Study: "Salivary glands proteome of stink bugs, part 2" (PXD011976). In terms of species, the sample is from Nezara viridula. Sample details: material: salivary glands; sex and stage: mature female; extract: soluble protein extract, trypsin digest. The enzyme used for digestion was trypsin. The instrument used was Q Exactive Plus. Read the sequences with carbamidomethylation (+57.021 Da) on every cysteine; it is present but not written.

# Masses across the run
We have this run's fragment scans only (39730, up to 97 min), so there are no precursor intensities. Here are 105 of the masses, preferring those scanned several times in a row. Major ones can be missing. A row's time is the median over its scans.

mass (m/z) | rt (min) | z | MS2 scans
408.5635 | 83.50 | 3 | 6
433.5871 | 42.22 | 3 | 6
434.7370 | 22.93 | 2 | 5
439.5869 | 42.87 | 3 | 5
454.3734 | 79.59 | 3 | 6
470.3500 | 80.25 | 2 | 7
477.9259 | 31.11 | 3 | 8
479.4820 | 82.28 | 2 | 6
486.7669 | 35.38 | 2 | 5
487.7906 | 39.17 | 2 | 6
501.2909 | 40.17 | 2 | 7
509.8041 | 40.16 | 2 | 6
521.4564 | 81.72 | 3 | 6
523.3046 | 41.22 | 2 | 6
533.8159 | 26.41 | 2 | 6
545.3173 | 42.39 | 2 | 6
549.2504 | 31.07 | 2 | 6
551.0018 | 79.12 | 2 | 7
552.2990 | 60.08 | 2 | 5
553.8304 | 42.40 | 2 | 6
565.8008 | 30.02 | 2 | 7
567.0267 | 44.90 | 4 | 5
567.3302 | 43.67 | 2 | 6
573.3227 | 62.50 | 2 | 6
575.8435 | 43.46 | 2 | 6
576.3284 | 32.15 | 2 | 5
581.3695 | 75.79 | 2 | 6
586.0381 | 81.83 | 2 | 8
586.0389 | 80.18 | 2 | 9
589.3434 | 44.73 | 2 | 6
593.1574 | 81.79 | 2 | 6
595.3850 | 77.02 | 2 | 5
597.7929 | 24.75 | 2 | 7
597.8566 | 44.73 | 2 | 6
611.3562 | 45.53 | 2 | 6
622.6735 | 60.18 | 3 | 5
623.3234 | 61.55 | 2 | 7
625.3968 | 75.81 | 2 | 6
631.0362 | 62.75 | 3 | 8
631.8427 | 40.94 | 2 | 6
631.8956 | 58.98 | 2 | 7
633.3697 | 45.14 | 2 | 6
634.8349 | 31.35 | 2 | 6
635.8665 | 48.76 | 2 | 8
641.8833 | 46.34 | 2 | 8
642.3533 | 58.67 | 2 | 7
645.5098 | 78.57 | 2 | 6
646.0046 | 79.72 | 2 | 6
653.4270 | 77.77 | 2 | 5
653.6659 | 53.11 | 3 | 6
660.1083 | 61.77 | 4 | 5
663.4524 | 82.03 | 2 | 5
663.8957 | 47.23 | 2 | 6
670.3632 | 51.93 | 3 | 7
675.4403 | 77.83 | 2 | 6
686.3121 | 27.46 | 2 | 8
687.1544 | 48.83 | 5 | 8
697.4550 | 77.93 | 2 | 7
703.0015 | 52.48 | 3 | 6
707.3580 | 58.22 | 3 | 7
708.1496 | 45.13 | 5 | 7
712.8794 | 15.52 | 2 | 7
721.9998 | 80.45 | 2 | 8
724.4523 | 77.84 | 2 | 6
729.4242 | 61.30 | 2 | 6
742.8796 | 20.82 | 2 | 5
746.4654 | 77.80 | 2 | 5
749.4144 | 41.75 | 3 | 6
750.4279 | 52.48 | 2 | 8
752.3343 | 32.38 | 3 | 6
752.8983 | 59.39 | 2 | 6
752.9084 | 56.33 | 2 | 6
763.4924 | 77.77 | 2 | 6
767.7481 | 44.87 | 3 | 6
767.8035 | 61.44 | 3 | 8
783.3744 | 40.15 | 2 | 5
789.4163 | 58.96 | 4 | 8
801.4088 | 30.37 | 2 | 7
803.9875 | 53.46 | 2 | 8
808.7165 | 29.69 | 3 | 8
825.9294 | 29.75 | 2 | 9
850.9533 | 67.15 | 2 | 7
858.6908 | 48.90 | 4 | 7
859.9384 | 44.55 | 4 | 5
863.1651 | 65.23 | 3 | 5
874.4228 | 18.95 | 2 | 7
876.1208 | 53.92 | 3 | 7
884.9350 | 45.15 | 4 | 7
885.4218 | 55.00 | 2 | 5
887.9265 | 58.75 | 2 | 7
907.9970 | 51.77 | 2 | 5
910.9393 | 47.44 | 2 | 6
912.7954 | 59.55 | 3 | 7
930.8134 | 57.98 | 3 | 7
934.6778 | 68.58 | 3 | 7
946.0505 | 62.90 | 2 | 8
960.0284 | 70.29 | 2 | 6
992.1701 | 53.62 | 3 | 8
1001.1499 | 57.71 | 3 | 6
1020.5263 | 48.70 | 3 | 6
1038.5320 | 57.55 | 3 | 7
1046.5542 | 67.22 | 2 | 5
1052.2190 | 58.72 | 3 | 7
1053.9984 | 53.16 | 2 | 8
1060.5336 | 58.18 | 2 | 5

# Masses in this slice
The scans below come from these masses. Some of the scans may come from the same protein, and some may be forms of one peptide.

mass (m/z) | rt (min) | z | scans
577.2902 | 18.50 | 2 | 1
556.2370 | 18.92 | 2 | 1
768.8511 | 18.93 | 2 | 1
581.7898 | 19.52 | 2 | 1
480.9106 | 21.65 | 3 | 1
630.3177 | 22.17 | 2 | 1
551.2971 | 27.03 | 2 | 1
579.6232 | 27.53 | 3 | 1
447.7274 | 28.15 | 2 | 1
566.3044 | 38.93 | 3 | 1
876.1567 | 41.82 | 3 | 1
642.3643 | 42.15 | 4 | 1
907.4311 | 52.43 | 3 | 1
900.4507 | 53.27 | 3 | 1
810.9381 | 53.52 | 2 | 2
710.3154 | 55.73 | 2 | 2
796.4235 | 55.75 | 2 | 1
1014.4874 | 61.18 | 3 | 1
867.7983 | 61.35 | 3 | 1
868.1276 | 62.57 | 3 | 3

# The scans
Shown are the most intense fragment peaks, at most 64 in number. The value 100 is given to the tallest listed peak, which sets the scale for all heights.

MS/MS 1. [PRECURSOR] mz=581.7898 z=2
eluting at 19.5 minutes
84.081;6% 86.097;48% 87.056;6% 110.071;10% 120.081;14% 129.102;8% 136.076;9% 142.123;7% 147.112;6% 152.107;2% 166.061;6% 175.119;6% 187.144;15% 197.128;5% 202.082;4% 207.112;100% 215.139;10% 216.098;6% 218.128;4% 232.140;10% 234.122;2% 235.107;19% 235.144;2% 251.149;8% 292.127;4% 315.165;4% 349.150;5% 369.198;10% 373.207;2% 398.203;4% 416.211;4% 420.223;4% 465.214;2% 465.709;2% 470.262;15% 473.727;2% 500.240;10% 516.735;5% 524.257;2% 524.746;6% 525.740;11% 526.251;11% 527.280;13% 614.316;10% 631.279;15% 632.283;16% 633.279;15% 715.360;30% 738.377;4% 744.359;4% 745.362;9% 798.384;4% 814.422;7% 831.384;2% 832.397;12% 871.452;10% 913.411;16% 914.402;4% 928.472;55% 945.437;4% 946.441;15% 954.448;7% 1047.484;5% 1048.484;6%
Fragment matches:
147.112,y1
373.207,y3
470.262,y4
527.280,y5
614.316,y6
715.360,y7
814.422,y8
871.452,y9
928.472,y10
235.107,b2
292.127,b3
349.150,b4
129.102,y1-H2O
207.112,a2
315.165,internal GGVT
84.081,immonium K-NH3
120.081,immonium F
Putative peptide: SFGGVTSGPPEK
Confidence in the match: firm, 99%
Protein: a variant or close relative of Very long-chain specific acyl-CoA dehydrogenase, mitochondrial (NEZAVI_LOCUS13486, A0A9P0HNC6)
Probable second peptide in the scan: LTNSLMMHGR (2+), giving y1 175.119, b2 215.139, y2 232.140, y3 369.198, b4 416.211, y4 500.240, y5 631.279, y6 744.359, y8 945.437

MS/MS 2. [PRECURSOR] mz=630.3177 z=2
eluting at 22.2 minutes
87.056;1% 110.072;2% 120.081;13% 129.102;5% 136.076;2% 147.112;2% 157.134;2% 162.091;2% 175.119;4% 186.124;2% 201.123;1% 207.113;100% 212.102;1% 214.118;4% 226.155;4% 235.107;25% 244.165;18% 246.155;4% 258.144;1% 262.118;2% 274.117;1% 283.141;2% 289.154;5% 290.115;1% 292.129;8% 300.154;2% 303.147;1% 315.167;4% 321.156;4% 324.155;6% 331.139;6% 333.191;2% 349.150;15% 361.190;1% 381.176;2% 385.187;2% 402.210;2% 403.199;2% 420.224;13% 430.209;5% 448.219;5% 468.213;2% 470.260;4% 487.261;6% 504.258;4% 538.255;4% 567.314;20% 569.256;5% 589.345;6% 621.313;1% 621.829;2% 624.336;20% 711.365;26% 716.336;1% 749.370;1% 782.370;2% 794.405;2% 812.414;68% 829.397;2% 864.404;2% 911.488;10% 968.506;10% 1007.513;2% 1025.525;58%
Fragment matches:
147.112,y1
244.165,y2
470.260,y4
567.314,y5
624.336,y6
711.365,y7
812.414,y8
911.488,y9
968.506,y10
1025.525,y11
235.107,b2
292.129,b3
349.150,b4
448.219,b5
129.102,y1-H2O
226.155,y2-H2O
794.405,y8-H2O
1007.513,y11-H2O
504.258,y11-H2O^2
274.117,b3-H2O
331.139,b4-H2O
430.209,b5-H2O
207.113,a2
321.156,a4
420.224,a5
621.313,prec-H2O^2
201.123,internal VT
214.118,internal GGV
258.144,internal GVT
262.118,internal FGG
315.167,internal GGVT
324.155,internal PPE
381.176,internal GPPE
120.081,immonium F
Putative peptide: SFGGVTSGPPEPK
Confidence in the match: firm, 99%
Protein: Very long-chain specific acyl-CoA dehydrogenase, mitochondrial (NEZAVI_LOCUS13486, A0A9P0HNC6)

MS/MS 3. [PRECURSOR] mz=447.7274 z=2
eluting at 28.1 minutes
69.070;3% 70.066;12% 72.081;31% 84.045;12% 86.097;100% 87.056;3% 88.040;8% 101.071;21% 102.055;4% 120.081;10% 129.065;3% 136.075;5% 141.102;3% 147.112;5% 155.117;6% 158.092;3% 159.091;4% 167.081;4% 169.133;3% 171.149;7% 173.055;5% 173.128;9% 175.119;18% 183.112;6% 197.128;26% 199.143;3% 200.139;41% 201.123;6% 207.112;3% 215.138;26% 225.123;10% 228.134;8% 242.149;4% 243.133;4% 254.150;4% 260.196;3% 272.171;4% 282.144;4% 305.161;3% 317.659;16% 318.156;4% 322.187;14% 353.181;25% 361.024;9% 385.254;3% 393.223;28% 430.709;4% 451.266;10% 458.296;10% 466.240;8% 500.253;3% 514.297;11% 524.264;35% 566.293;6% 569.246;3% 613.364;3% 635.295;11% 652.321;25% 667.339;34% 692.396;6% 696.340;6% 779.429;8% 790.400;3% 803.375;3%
Fragment matches:
175.119,y1
322.187,y2
393.223,y3
524.264,y4
652.321,y5
243.133,b2
158.092,y1-NH3
305.161,y2-NH3
635.295,y5-NH3
225.123,b2-H2O
353.181,b3-H2O
102.055,a1
215.138,a2
242.149,internal LQ
84.045,immonium E-H2O
86.097,immonium L/I
101.071,immonium Q
120.081,immonium F
Putative peptide: ELQMAFR
Confidence in the match: firm, 99%
Protein: Very long-chain specific acyl-CoA dehydrogenase, mitochondrial (NEZAVI_LOCUS13486, A0A9P0HNC6)

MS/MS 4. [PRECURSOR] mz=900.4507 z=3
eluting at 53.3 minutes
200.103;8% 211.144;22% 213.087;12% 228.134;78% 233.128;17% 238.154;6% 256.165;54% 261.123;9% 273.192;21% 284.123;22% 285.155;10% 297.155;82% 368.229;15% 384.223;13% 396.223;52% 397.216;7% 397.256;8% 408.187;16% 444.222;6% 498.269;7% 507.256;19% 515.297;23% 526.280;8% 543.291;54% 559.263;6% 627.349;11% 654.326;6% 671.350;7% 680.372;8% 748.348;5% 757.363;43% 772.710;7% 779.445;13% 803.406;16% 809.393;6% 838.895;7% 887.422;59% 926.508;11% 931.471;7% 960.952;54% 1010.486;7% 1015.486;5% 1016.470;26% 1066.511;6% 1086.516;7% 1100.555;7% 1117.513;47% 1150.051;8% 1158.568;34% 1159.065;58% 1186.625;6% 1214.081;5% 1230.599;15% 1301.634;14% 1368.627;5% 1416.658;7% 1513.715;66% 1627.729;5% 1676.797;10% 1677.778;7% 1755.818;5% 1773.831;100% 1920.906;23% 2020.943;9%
Fragment matches:
397.256,y3
627.349,y5
887.422,y7
444.222,y7^2
1016.470,y8
1117.513,y9
559.263,y9^2
1230.599,y10
1301.634,y11
1416.658,y12
1513.715,y13
757.363,y13^2
1676.797,y14
838.895,y14^2
1773.831,y15
1920.906,y16
960.952,y16^2
1010.486,y17^2
1158.568,y20^2
256.165,b3
384.223,b4
680.372,b7
779.445,b8
926.508,b9
1186.625,b11
748.348,y13-H2O^2
1755.818,y15-H2O
1150.051,y20-NH3^2
1214.081,y21-NH3^2
238.154,b3-H2O
200.103,internal AQ
213.087,internal PD
228.134,internal VQ
233.128,internal PY-CO
261.123,internal PY
284.123,internal PDA
297.155,internal QPA
396.223,internal VQPA
507.256,internal VFPY
543.291,internal PAQVF
1159.065,y20^2 isotope
Putative peptide: GVVQPAQVFPYPDALTEEMTEHLK
Confidence in the match: firm, 99%
Protein: Very long-chain specific acyl-CoA dehydrogenase, mitochondrial (NEZAVI_LOCUS13486, A0A9P0HNC6)

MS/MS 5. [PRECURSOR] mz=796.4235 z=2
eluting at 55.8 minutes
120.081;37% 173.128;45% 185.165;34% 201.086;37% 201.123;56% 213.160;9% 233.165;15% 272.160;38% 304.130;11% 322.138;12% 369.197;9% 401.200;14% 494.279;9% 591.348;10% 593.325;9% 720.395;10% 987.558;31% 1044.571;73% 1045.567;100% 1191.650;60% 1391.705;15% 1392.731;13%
Fragment matches:
591.348,y5
720.395,y6
987.558,y9
494.279,y9^2
1044.571,y10
1191.650,y11
1391.705,y13
201.123,b2
272.160,b3
401.200,b4
173.128,a2
201.086,internal AE
120.081,immonium F
Putative peptide: SIAEFGPAVESLLMK
Confidence in the match: firm, 99%
Protein: a variant or close relative of Very long-chain specific acyl-CoA dehydrogenase, mitochondrial (NEZAVI_LOCUS13486, A0A9P0HNC6)

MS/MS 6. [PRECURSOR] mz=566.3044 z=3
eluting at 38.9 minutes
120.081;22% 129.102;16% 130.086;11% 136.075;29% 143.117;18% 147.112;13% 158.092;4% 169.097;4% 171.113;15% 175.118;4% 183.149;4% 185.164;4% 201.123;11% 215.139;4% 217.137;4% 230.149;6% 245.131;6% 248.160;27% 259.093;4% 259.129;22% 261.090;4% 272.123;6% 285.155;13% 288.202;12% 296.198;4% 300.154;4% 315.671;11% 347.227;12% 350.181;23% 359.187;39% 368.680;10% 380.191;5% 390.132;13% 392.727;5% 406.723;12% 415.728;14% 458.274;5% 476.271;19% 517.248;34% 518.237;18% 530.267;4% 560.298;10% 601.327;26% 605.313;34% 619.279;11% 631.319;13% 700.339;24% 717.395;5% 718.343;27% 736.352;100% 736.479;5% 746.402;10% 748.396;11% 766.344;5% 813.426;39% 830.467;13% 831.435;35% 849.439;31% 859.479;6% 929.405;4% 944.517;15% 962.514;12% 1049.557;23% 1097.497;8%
Fragment matches:
147.112,y1
248.160,y2
347.227,y3
476.271,y4
605.313,y5
736.352,y6
368.680,y6^2
849.439,y7
962.514,y8
1049.557,y9
129.102,y1-H2O
130.086,y1-NH3
230.149,y2-H2O
380.191,b4-H2O
517.248,b5-H2O
518.237,b5-NH3
259.129,b5-H2O^2
631.319,b6-NH3
315.671,b6-H2O^2
718.343,b7-NH3
359.187,b7-H2O^2
831.435,b8-NH3
415.728,b8-H2O^2
944.517,b9-NH3
560.298,prec-H2O^3
201.123,internal LS
217.137,internal IM-CO
245.131,internal IM
259.093,internal EE
261.090,internal ME
390.132,internal MEE
Putative peptide: QPTAHLSLIMEEVTK
Confidence in the match: firm, 99%
Protein: Very long-chain specific acyl-CoA dehydrogenase, mitochondrial (NEZAVI_LOCUS13486, A0A9P0HNC6)

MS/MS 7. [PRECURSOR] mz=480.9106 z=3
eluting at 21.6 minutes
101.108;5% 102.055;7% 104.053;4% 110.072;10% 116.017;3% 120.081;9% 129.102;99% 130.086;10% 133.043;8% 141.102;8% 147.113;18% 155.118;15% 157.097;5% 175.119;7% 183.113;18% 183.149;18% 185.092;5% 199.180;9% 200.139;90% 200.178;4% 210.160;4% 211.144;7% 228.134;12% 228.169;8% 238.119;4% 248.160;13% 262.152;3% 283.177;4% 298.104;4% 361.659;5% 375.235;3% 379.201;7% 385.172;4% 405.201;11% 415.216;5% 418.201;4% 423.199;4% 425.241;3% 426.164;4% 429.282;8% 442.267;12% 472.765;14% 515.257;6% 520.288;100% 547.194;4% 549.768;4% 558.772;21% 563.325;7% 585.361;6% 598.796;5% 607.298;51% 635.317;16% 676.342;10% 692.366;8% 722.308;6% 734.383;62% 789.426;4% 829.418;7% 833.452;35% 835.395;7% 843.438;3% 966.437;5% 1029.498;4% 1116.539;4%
Fragment matches:
147.113,y1
248.160,y2
379.201,y3
563.325,y5
692.366,y6
829.418,y7
415.216,y7^2
1029.498,y9
515.257,y9^2
1116.539,y10
558.772,y10^2
607.298,y11^2
405.201,y11^3
228.134,b2
129.102,y1-H2O
130.086,y1-NH3
549.768,y10-H2O^2
200.139,a2
385.172,internal PSAE
101.108,immonium K
102.055,immonium E
104.053,immonium M
110.072,immonium H
Putative peptide: NLPSAEHEALMTK
Confidence in the match: firm, 99%
Protein: Very long-chain specific acyl-CoA dehydrogenase, mitochondrial (NEZAVI_LOCUS13486, A0A9P0HNC6)

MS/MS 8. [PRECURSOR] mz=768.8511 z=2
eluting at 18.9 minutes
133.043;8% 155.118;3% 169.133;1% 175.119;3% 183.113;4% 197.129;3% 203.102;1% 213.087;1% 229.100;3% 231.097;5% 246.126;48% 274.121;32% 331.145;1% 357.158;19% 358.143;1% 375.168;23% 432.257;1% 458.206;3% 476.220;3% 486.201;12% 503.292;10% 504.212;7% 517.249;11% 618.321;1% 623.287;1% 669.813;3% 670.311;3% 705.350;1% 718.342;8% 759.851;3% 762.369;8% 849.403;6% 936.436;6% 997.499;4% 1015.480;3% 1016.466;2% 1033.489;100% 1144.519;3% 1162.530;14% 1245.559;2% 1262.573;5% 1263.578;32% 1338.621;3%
Fragment matches:
175.119,y1
432.257,y4
503.292,y5
618.321,y6
705.350,y7
762.369,y8
849.403,y9
936.436,y10
1033.489,y11
517.249,y11^2
1162.530,y12
1263.578,y13
274.121,b2
375.168,b3
504.212,b4
1015.480,y11-H2O
1016.466,y11-NH3
1144.519,y12-H2O
1245.559,y13-H2O
623.287,y13-H2O^2
357.158,b3-H2O
486.201,b4-H2O
133.043,a1
246.126,a2
476.220,a4
759.851,prec-H2O^2
203.102,internal TE-CO
213.087,internal TE-H2O
231.097,internal TE
Putative peptide: CLTEPSSGSDAGSIR
Confidence in the match: firm, 99%
Protein: Very long-chain specific acyl-CoA dehydrogenase, mitochondrial (NEZAVI_LOCUS13486, A0A9P0HNC6)

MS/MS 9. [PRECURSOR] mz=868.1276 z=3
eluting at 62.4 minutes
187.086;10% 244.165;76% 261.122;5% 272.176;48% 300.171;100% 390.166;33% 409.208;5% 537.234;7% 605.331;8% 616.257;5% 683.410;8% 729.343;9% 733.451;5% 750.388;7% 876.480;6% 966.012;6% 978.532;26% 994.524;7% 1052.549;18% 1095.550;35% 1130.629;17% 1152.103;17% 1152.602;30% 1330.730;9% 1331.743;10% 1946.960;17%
Fragment matches:
244.165,y2
683.410,y6
1130.629,y10
1330.730,y12
966.012,y18^2
994.524,y19^2
1095.550,y21^2
1152.103,y22^2
300.171,b2
729.343,b7
272.176,a2
1152.602,y22^2 isotope
1331.743,y12 isotope
Putative peptide: IWISN[+0.9840]GGIADIMTVFAQTPVKDPK
Confidence in the match: good, 85%
Runners-up: none of these (speculative, 15%)
Protein: Very long-chain specific acyl-CoA dehydrogenase, mitochondrial (NEZAVI_LOCUS13486, A0A9P0HNC6)

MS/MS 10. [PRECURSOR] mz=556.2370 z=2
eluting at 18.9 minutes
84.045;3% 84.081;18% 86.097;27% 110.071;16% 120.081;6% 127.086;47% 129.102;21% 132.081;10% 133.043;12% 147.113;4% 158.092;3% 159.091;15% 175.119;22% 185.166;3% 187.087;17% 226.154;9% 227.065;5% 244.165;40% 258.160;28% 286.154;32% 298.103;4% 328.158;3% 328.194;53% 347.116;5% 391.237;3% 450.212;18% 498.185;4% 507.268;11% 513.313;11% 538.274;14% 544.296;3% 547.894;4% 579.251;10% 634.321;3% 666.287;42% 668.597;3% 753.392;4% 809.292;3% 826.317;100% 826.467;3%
Fragment matches:
175.119,y1
450.212,y4
579.251,y5
666.287,y6
826.317,y7
286.154,b2
158.092,y1-NH3
809.292,y7-NH3
498.185,y8-NH3^2
258.160,a2
347.116,internal WC
84.045,immonium E-H2O
133.043,immonium C(cam)
159.091,immonium W
Putative peptide: VWCSEGSMR
Confidence in the match: firm, 99%
Protein: Very long-chain specific acyl-CoA dehydrogenase, mitochondrial (NEZAVI_LOCUS13486, A0A9P0HNC6)

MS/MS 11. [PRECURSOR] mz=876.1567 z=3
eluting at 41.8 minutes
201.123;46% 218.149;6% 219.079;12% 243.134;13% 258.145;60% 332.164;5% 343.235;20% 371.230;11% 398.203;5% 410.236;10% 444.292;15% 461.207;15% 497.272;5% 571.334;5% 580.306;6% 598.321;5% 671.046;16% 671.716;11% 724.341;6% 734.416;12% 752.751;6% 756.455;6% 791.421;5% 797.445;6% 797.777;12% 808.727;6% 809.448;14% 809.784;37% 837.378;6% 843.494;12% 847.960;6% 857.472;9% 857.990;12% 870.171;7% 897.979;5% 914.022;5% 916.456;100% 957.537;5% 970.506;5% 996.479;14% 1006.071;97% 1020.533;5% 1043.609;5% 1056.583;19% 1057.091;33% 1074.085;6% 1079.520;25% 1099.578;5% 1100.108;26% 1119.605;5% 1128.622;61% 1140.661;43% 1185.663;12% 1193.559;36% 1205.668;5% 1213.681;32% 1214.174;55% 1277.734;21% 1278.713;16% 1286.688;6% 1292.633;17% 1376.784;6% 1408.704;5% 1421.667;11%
Fragment matches:
218.149,y2
756.455,y8
843.494,y9
1043.609,y11
1140.661,y12
1277.734,y13
1376.784,y14
857.472,y17^2
914.022,y18^2
957.537,y19^2
1006.071,y20^2
1056.583,y21^2
1100.108,y22^2
1128.622,y23^2
1213.681,y25^2
809.448,y25^3
201.123,b2
258.145,b3
371.230,b4
1119.605,y23-H2O^2
410.236,b5-H2O
497.272,b6-H2O
598.321,b7-H2O
343.235,a4
809.784,y25^3 isotope
1057.091,y21^2 isotope
1214.174,y25^2 isotope
Putative peptide: TVGLGSTPSLSHLVHPSLSPSAALVAK
Confidence in the match: firm, 99%
Protein: Very long-chain specific acyl-CoA dehydrogenase, mitochondrial (NEZAVI_LOCUS13486, A0A9P0HNC6)

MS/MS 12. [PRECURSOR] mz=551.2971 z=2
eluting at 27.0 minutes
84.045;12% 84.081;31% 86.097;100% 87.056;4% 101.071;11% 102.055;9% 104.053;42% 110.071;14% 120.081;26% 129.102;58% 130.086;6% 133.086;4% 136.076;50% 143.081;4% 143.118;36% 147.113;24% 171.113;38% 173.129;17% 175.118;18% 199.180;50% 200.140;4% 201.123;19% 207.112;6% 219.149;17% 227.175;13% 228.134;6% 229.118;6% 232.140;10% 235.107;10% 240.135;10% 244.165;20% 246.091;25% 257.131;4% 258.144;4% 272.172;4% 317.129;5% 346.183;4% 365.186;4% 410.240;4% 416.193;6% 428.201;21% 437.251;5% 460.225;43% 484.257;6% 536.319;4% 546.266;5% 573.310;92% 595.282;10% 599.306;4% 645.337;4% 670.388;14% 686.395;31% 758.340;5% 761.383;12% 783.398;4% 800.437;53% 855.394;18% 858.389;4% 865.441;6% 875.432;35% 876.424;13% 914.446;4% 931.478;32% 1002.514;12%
Fragment matches:
175.118,y1
232.140,y2
346.183,y3
460.225,y4
573.310,y5
686.395,y6
800.437,y7
931.478,y8
1002.514,y9
171.113,b2
416.193,b4
914.446,y8-NH3
143.118,a2
199.180,internal IL-CO
200.140,internal NI-CO
227.175,internal IL
228.134,internal NI
246.091,internal MN
317.129,internal AMN
86.097,immonium L/I
87.056,immonium N
104.053,immonium M
Putative peptide: VAMNILNNGR
Confidence in the match: firm, 99%
Protein: Very long-chain specific acyl-CoA dehydrogenase, mitochondrial (NEZAVI_LOCUS13486, A0A9P0HNC6)

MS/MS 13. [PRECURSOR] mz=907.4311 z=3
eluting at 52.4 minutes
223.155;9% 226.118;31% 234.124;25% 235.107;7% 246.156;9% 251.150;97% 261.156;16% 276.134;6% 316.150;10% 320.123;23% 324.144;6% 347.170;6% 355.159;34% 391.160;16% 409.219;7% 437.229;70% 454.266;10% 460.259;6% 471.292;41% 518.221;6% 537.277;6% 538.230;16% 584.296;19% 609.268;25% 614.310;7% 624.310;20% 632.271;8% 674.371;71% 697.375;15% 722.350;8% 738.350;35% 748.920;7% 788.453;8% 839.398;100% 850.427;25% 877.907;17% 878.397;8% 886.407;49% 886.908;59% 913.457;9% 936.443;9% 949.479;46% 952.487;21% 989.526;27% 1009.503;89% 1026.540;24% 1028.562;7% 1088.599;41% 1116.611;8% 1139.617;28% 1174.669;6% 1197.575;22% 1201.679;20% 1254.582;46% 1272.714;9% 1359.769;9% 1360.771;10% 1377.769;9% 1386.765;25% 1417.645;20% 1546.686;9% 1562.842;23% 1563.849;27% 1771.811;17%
Fragment matches:
246.156,y2
409.219,y3
537.277,y4
624.310,y5
738.350,y6
839.398,y7
952.487,y8
1009.503,y9
1197.575,y11
1254.582,y12
1417.645,y13
1546.686,y14
1771.811,y16
886.407,y16^2
320.123,b3
391.160,b4
538.230,b5
609.268,b6
722.350,b7
949.479,b9
235.107,a2
226.118,internal PQ
276.134,internal FGA
347.170,internal GAFA
355.159,internal PQE
518.221,internal PQEY
632.271,internal PQEYGG
886.908,y16^2 isotope
Putative peptide: DFGAFALQVPQEYGGMGITNSQYAR
Confidence in the match: firm, 99%
Protein: Very long-chain specific acyl-CoA dehydrogenase, mitochondrial (NEZAVI_LOCUS13486, A0A9P0HNC6)
Probable second peptide in the scan: VTDINAIVSNLATDAVAK (2+), giving b3 316.150, b6 614.310, y8 788.453, y10 989.526, y11 1088.599, y12 1201.679, y13 1272.714, y14 1386.765

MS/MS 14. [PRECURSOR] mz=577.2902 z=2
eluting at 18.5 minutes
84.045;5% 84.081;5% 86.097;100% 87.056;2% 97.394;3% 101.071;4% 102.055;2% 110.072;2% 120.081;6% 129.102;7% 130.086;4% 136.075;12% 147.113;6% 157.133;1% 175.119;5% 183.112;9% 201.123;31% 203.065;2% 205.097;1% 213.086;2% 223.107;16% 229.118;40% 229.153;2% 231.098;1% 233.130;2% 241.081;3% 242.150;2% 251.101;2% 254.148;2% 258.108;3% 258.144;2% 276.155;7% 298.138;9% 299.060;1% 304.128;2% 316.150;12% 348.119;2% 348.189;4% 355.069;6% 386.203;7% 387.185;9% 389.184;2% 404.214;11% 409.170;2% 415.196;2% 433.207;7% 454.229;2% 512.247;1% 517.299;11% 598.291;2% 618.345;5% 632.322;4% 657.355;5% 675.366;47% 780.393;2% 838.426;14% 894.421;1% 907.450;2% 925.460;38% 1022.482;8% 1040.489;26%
Fragment matches:
147.113,y1
276.155,y2
404.214,y3
517.299,y4
618.345,y5
675.366,y6
838.426,y7
925.460,y8
1040.489,y9
229.118,b2
316.150,b3
129.102,y1-H2O
130.086,y1-NH3
258.144,y2-H2O
386.203,y3-H2O
387.185,y3-NH3
657.355,y6-H2O
907.450,y8-H2O
454.229,y8-H2O^2
1022.482,y9-H2O
298.138,b3-H2O
201.123,a2
203.065,internal DS
223.107,internal SY-CO
242.150,internal IQ
251.101,internal SY
258.108,internal QE
409.170,internal SYGT
84.045,immonium E-H2O
84.081,immonium K-NH3
86.097,immonium L/I
101.071,immonium Q
102.055,immonium E
136.075,immonium Y
Putative peptide: IDSYGTIQEK
Confidence in the match: firm, 99%
Protein: Very long-chain specific acyl-CoA dehydrogenase, mitochondrial (NEZAVI_LOCUS13486, A0A9P0HNC6)

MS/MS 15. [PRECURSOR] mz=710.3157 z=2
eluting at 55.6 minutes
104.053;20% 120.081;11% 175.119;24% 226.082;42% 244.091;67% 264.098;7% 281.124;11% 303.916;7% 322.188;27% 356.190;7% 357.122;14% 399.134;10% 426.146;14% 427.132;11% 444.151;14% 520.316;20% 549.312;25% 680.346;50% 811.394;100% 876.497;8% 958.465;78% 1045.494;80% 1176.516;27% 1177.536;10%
Fragment matches:
175.119,y1
322.188,y2
549.312,y4
680.346,y5
811.394,y6
958.465,y7
1045.494,y8
1176.516,y9
244.091,b2
226.082,b2-H2O
357.122,b3-H2O
444.151,b4-H2O
104.053,immonium M
120.081,immonium F
Putative peptide: ENMSFMMNLFR
Confidence in the match: firm, 99%
Protein: Very long-chain specific acyl-CoA dehydrogenase, mitochondrial (NEZAVI_LOCUS13486, A0A9P0HNC6)

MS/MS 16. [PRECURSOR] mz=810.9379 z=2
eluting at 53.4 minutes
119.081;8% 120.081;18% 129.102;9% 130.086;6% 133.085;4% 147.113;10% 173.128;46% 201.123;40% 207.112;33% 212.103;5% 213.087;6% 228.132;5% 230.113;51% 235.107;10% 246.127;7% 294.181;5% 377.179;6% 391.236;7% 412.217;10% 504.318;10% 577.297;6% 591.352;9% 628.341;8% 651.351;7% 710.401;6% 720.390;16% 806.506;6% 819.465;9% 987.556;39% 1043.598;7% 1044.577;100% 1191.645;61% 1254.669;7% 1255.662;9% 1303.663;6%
Fragment matches:
147.113,y1
391.236,y3
504.318,y4
591.352,y5
720.390,y6
819.465,y7
987.556,y9
1044.577,y10
1191.645,y11
201.123,b2
577.297,b5
129.102,y1-H2O
130.086,y1-NH3
651.351,y12-H2O^2
412.217,b4-H2O
173.128,a2
212.103,internal TQ-H2O
230.113,internal TQ
377.179,internal TQF
120.081,immonium F
Putative peptide: SITQFGPAVESLLMK
Confidence in the match: firm, 99%
Protein: Very long-chain specific acyl-CoA dehydrogenase, mitochondrial (NEZAVI_LOCUS13486, A0A9P0HNC6)

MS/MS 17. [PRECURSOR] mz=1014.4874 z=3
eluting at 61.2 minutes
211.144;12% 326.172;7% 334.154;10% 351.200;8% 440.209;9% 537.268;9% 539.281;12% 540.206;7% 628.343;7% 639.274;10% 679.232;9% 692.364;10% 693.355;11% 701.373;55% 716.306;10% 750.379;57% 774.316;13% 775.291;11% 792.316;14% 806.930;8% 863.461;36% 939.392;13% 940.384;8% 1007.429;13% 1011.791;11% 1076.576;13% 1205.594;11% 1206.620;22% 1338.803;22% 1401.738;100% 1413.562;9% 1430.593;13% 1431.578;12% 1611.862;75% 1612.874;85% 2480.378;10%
Fragment matches:
351.200,y3
537.268,y5
693.355,y7
750.379,y8
863.461,y9
1076.576,y11
1401.738,y14
701.373,y14^2
1611.862,y16
679.232,b6
792.316,b7
939.392,b8
1430.593,b12
692.364,y14-H2O^2
774.316,b7-H2O
775.291,b7-NH3
1413.562,b12-NH3
211.144,internal PI
326.172,internal PVE
539.281,internal PVENV
540.206,internal FYDN
1612.874,y16 isotope
Putative peptide: CSNTTDIFYDNVPIPVENVLGGVGEGFK
Confidence in the match: good, 90%
Protein: Very long-chain specific acyl-CoA dehydrogenase, mitochondrial (NEZAVI_LOCUS13486, A0A9P0HNC6)

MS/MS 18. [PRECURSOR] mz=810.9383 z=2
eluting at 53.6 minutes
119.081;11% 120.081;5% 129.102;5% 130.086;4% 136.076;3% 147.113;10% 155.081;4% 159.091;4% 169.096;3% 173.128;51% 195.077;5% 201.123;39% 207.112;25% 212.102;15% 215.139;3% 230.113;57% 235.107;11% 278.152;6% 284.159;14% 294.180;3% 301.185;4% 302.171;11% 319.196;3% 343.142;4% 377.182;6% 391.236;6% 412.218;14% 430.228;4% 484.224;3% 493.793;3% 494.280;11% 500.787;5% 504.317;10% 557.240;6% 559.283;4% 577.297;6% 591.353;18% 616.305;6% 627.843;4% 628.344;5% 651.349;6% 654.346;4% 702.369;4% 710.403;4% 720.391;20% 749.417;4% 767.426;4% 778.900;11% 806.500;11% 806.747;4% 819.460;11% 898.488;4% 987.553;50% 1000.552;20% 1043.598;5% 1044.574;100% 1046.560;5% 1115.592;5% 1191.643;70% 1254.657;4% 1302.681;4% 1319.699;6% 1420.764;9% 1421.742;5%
Same precursor as scan 16 and at about the same time. Shared peaks include that scan's y3, y4, y5, y6, y7, y9, y10 and y11.
Fragment matches:
147.113,y1
278.152,y2
391.236,y3
504.317,y4
591.353,y5
720.391,y6
819.460,y7
987.553,y9
494.280,y9^2
1044.574,y10
1191.643,y11
1319.699,y12
767.426,y14^2
201.123,b2
302.171,b3
430.228,b4
577.297,b5
129.102,y1-H2O
130.086,y1-NH3
1302.681,y12-NH3
651.349,y12-H2O^2
702.369,y13-NH3^2
284.159,b3-H2O
412.218,b4-H2O
559.283,b5-H2O
616.305,b6-H2O
173.128,a2
155.081,internal GP
169.096,internal PA
212.102,internal TQ-H2O
215.139,internal IT
230.113,internal TQ
377.182,internal TQF
120.081,immonium F
Putative peptide: SITQFGPAVESLLMK
Confidence in the match: firm, 99%
Protein: Very long-chain specific acyl-CoA dehydrogenase, mitochondrial (NEZAVI_LOCUS13486, A0A9P0HNC6)

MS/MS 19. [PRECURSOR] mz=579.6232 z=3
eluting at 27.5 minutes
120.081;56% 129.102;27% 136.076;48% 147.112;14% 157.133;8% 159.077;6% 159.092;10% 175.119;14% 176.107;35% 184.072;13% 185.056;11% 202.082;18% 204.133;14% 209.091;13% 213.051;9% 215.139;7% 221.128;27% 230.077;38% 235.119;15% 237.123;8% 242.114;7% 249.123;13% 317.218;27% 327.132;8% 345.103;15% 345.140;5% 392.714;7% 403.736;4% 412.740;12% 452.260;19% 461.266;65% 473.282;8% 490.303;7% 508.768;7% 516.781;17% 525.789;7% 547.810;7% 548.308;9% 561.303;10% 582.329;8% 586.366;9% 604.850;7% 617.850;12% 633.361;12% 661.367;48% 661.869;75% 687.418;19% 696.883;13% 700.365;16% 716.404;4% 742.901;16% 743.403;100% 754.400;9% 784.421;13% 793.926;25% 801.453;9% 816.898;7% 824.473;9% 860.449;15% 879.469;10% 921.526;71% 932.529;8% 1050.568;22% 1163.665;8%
Fragment matches:
175.119,y1
473.282,y4
586.366,y5
687.418,y6
824.473,y7
412.740,y7^2
921.526,y8
461.266,y8^2
1050.568,y9
525.789,y9^2
582.329,y10^2
617.850,y11^2
661.367,y12^2
696.883,y13^2
754.400,y14^2
230.077,b2
345.103,b3
403.736,y7-H2O^2
452.260,y8-H2O^2
516.781,y9-H2O^2
213.051,b2-NH3
202.082,a2
345.140,internal DASA
661.869,y12^2 isotope
Putative peptide: NDDASAIEPHTLQGLR
Confidence in the match: firm, 99%
Protein: Very long-chain specific acyl-CoA dehydrogenase, mitochondrial (NEZAVI_LOCUS13486, A0A9P0HNC6)

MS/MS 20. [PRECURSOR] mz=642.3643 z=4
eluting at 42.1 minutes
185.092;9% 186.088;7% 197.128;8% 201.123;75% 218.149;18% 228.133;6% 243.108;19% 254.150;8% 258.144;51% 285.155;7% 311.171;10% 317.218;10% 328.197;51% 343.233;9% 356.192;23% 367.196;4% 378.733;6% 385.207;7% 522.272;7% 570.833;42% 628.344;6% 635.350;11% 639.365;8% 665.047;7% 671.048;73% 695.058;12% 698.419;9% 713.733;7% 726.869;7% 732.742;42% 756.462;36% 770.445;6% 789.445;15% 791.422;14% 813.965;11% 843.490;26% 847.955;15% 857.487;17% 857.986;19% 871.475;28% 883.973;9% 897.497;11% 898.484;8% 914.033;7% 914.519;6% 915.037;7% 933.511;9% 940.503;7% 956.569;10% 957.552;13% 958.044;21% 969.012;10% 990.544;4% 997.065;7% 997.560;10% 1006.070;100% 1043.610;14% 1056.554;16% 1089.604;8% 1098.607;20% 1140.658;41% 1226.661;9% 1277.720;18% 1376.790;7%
Fragment matches:
218.149,y2
317.218,y3
756.462,y8
378.733,y8^2
843.490,y9
956.569,y10
1043.610,y11
1140.658,y12
570.833,y12^2
1277.720,y13
639.365,y13^2
1376.790,y14
813.965,y16^2
857.487,y17^2
914.033,y18^2
957.552,y19^2
1006.070,y20^2
671.048,y20^3
713.733,y22^3
1098.607,y23^2
732.742,y23^3
770.445,y24^3
789.445,y25^3
201.123,b2
258.144,b3
940.503,b11
997.065,y20-H2O^2
997.560,y20-NH3^2
1089.604,y23-H2O^2
635.350,b8-H2O
185.092,internal PS
186.088,internal GGA
228.133,internal GLG
285.155,internal GLGG
385.207,internal PSLS
857.986,y17^2 isotope
Putative peptide: TVGLGGAPSLSHLVHPSLSPSAALVAK
Confidence in the match: firm, 99%
Protein: a variant or close relative of Very long-chain specific acyl-CoA dehydrogenase, mitochondrial (NEZAVI_LOCUS13486, A0A9P0HNC6)

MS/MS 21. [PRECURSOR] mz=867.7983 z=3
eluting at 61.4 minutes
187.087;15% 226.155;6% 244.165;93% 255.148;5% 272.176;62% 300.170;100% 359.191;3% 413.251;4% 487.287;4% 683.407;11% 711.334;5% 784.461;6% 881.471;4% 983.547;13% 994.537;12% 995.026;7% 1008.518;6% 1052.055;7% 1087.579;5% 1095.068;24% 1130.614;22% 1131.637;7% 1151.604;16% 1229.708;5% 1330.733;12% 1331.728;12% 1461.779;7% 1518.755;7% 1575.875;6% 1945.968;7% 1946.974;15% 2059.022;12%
Relative to scan 9, this peptide measures about 0.99 Da lighter. The peaks in common include scan 9's b2, y2, y6, y10, y12 and y19^2. Shifted by that mass, divided by the ion's charge: that scan's y21^2 to 1095.068, y22^2 to 1151.604.
Fragment matches:
244.165,y2
359.191,y3
487.287,y4
683.407,y6
784.461,y7
983.547,y9
1130.614,y10
1229.708,y11
1330.733,y12
1461.779,y13
994.537,y19^2
1095.068,y21^2
1151.604,y22^2
300.170,b2
413.251,b3
226.155,y2-H2O
711.334,b7-NH3
272.176,a2
1331.728,y12 isotope
Putative peptide: IWISNGGIADIMTVFAQTPVKDPK
Confidence in the match: firm, 99%
Protein: Very long-chain specific acyl-CoA dehydrogenase, mitochondrial (NEZAVI_LOCUS13486, A0A9P0HNC6)

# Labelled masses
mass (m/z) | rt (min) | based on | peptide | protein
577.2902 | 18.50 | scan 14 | IDSYGTIQEK | Very long-chain specific acyl-CoA dehydrogenase, mitochondrial (A0A9P0HNC6)
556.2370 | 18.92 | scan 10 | VWCSEGSMR | Very long-chain specific acyl-CoA dehydrogenase, mitochondrial (A0A9P0HNC6)
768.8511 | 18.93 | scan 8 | CLTEPSSGSDAGSIR | Very long-chain specific acyl-CoA dehydrogenase, mitochondrial (A0A9P0HNC6)
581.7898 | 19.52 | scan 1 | SFGGVTSGPPEK | a variant or close relative of Very long-chain specific acyl-CoA dehydrogenase, mitochondrial (A0A9P0HNC6)
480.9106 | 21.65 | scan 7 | NLPSAEHEALMTK | Very long-chain specific acyl-CoA dehydrogenase, mitochondrial (A0A9P0HNC6)
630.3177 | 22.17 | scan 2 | SFGGVTSGPPEPK | Very long-chain specific acyl-CoA dehydrogenase, mitochondrial (A0A9P0HNC6)
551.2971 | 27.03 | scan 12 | VAMNILNNGR | Very long-chain specific acyl-CoA dehydrogenase, mitochondrial (A0A9P0HNC6)
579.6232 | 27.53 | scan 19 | NDDASAIEPHTLQGLR | Very long-chain specific acyl-CoA dehydrogenase, mitochondrial (A0A9P0HNC6)
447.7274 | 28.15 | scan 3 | ELQMAFR | Very long-chain specific acyl-CoA dehydrogenase, mitochondrial (A0A9P0HNC6)
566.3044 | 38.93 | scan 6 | QPTAHLSLIMEEVTK | Very long-chain specific acyl-CoA dehydrogenase, mitochondrial (A0A9P0HNC6)
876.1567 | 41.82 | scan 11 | TVGLGSTPSLSHLVHPSLSPSAALVAK | Very long-chain specific acyl-CoA dehydrogenase, mitochondrial (A0A9P0HNC6)
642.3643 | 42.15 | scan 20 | TVGLGGAPSLSHLVHPSLSPSAALVAK | a variant or close relative of Very long-chain specific acyl-CoA dehydrogenase, mitochondrial (A0A9P0HNC6)
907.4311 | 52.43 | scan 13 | DFGAFALQVPQEYGGMGITNSQYAR | Very long-chain specific acyl-CoA dehydrogenase, mitochondrial (A0A9P0HNC6)
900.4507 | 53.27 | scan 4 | GVVQPAQVFPYPDALTEEMTEHLK | Very long-chain specific acyl-CoA dehydrogenase, mitochondrial (A0A9P0HNC6)
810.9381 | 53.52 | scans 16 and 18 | SITQFGPAVESLLMK | Very long-chain specific acyl-CoA dehydrogenase, mitochondrial (A0A9P0HNC6)
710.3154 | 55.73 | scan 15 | ENMSFMMNLFR | Very long-chain specific acyl-CoA dehydrogenase, mitochondrial (A0A9P0HNC6)
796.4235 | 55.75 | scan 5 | SIAEFGPAVESLLMK | a variant or close relative of Very long-chain specific acyl-CoA dehydrogenase, mitochondrial (A0A9P0HNC6)
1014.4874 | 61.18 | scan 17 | CSNTTDIFYDNVPIPVENVLGGVGEGFK | Very long-chain specific acyl-CoA dehydrogenase, mitochondrial (A0A9P0HNC6)
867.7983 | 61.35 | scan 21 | IWISNGGIADIMTVFAQTPVKDPK | Very long-chain specific acyl-CoA dehydrogenase, mitochondrial (A0A9P0HNC6)
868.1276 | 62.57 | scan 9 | IWISN[+0.9840]GGIADIMTVFAQTPVKDPK | Very long-chain specific acyl-CoA dehydrogenase, mitochondrial (A0A9P0HNC6)

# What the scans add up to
- Scans 1, 2, 3, 4, 5, 6, 7, 8, 9, 10, 11, 12, 13, 14, 15, 16, 17, 18, 19, 20 and 21: 19 peptides of Very long-chain specific acyl-CoA dehydrogenase, mitochondrial (NEZAVI_LOCUS13486, A0A9P0HNC6) or of its close relatives.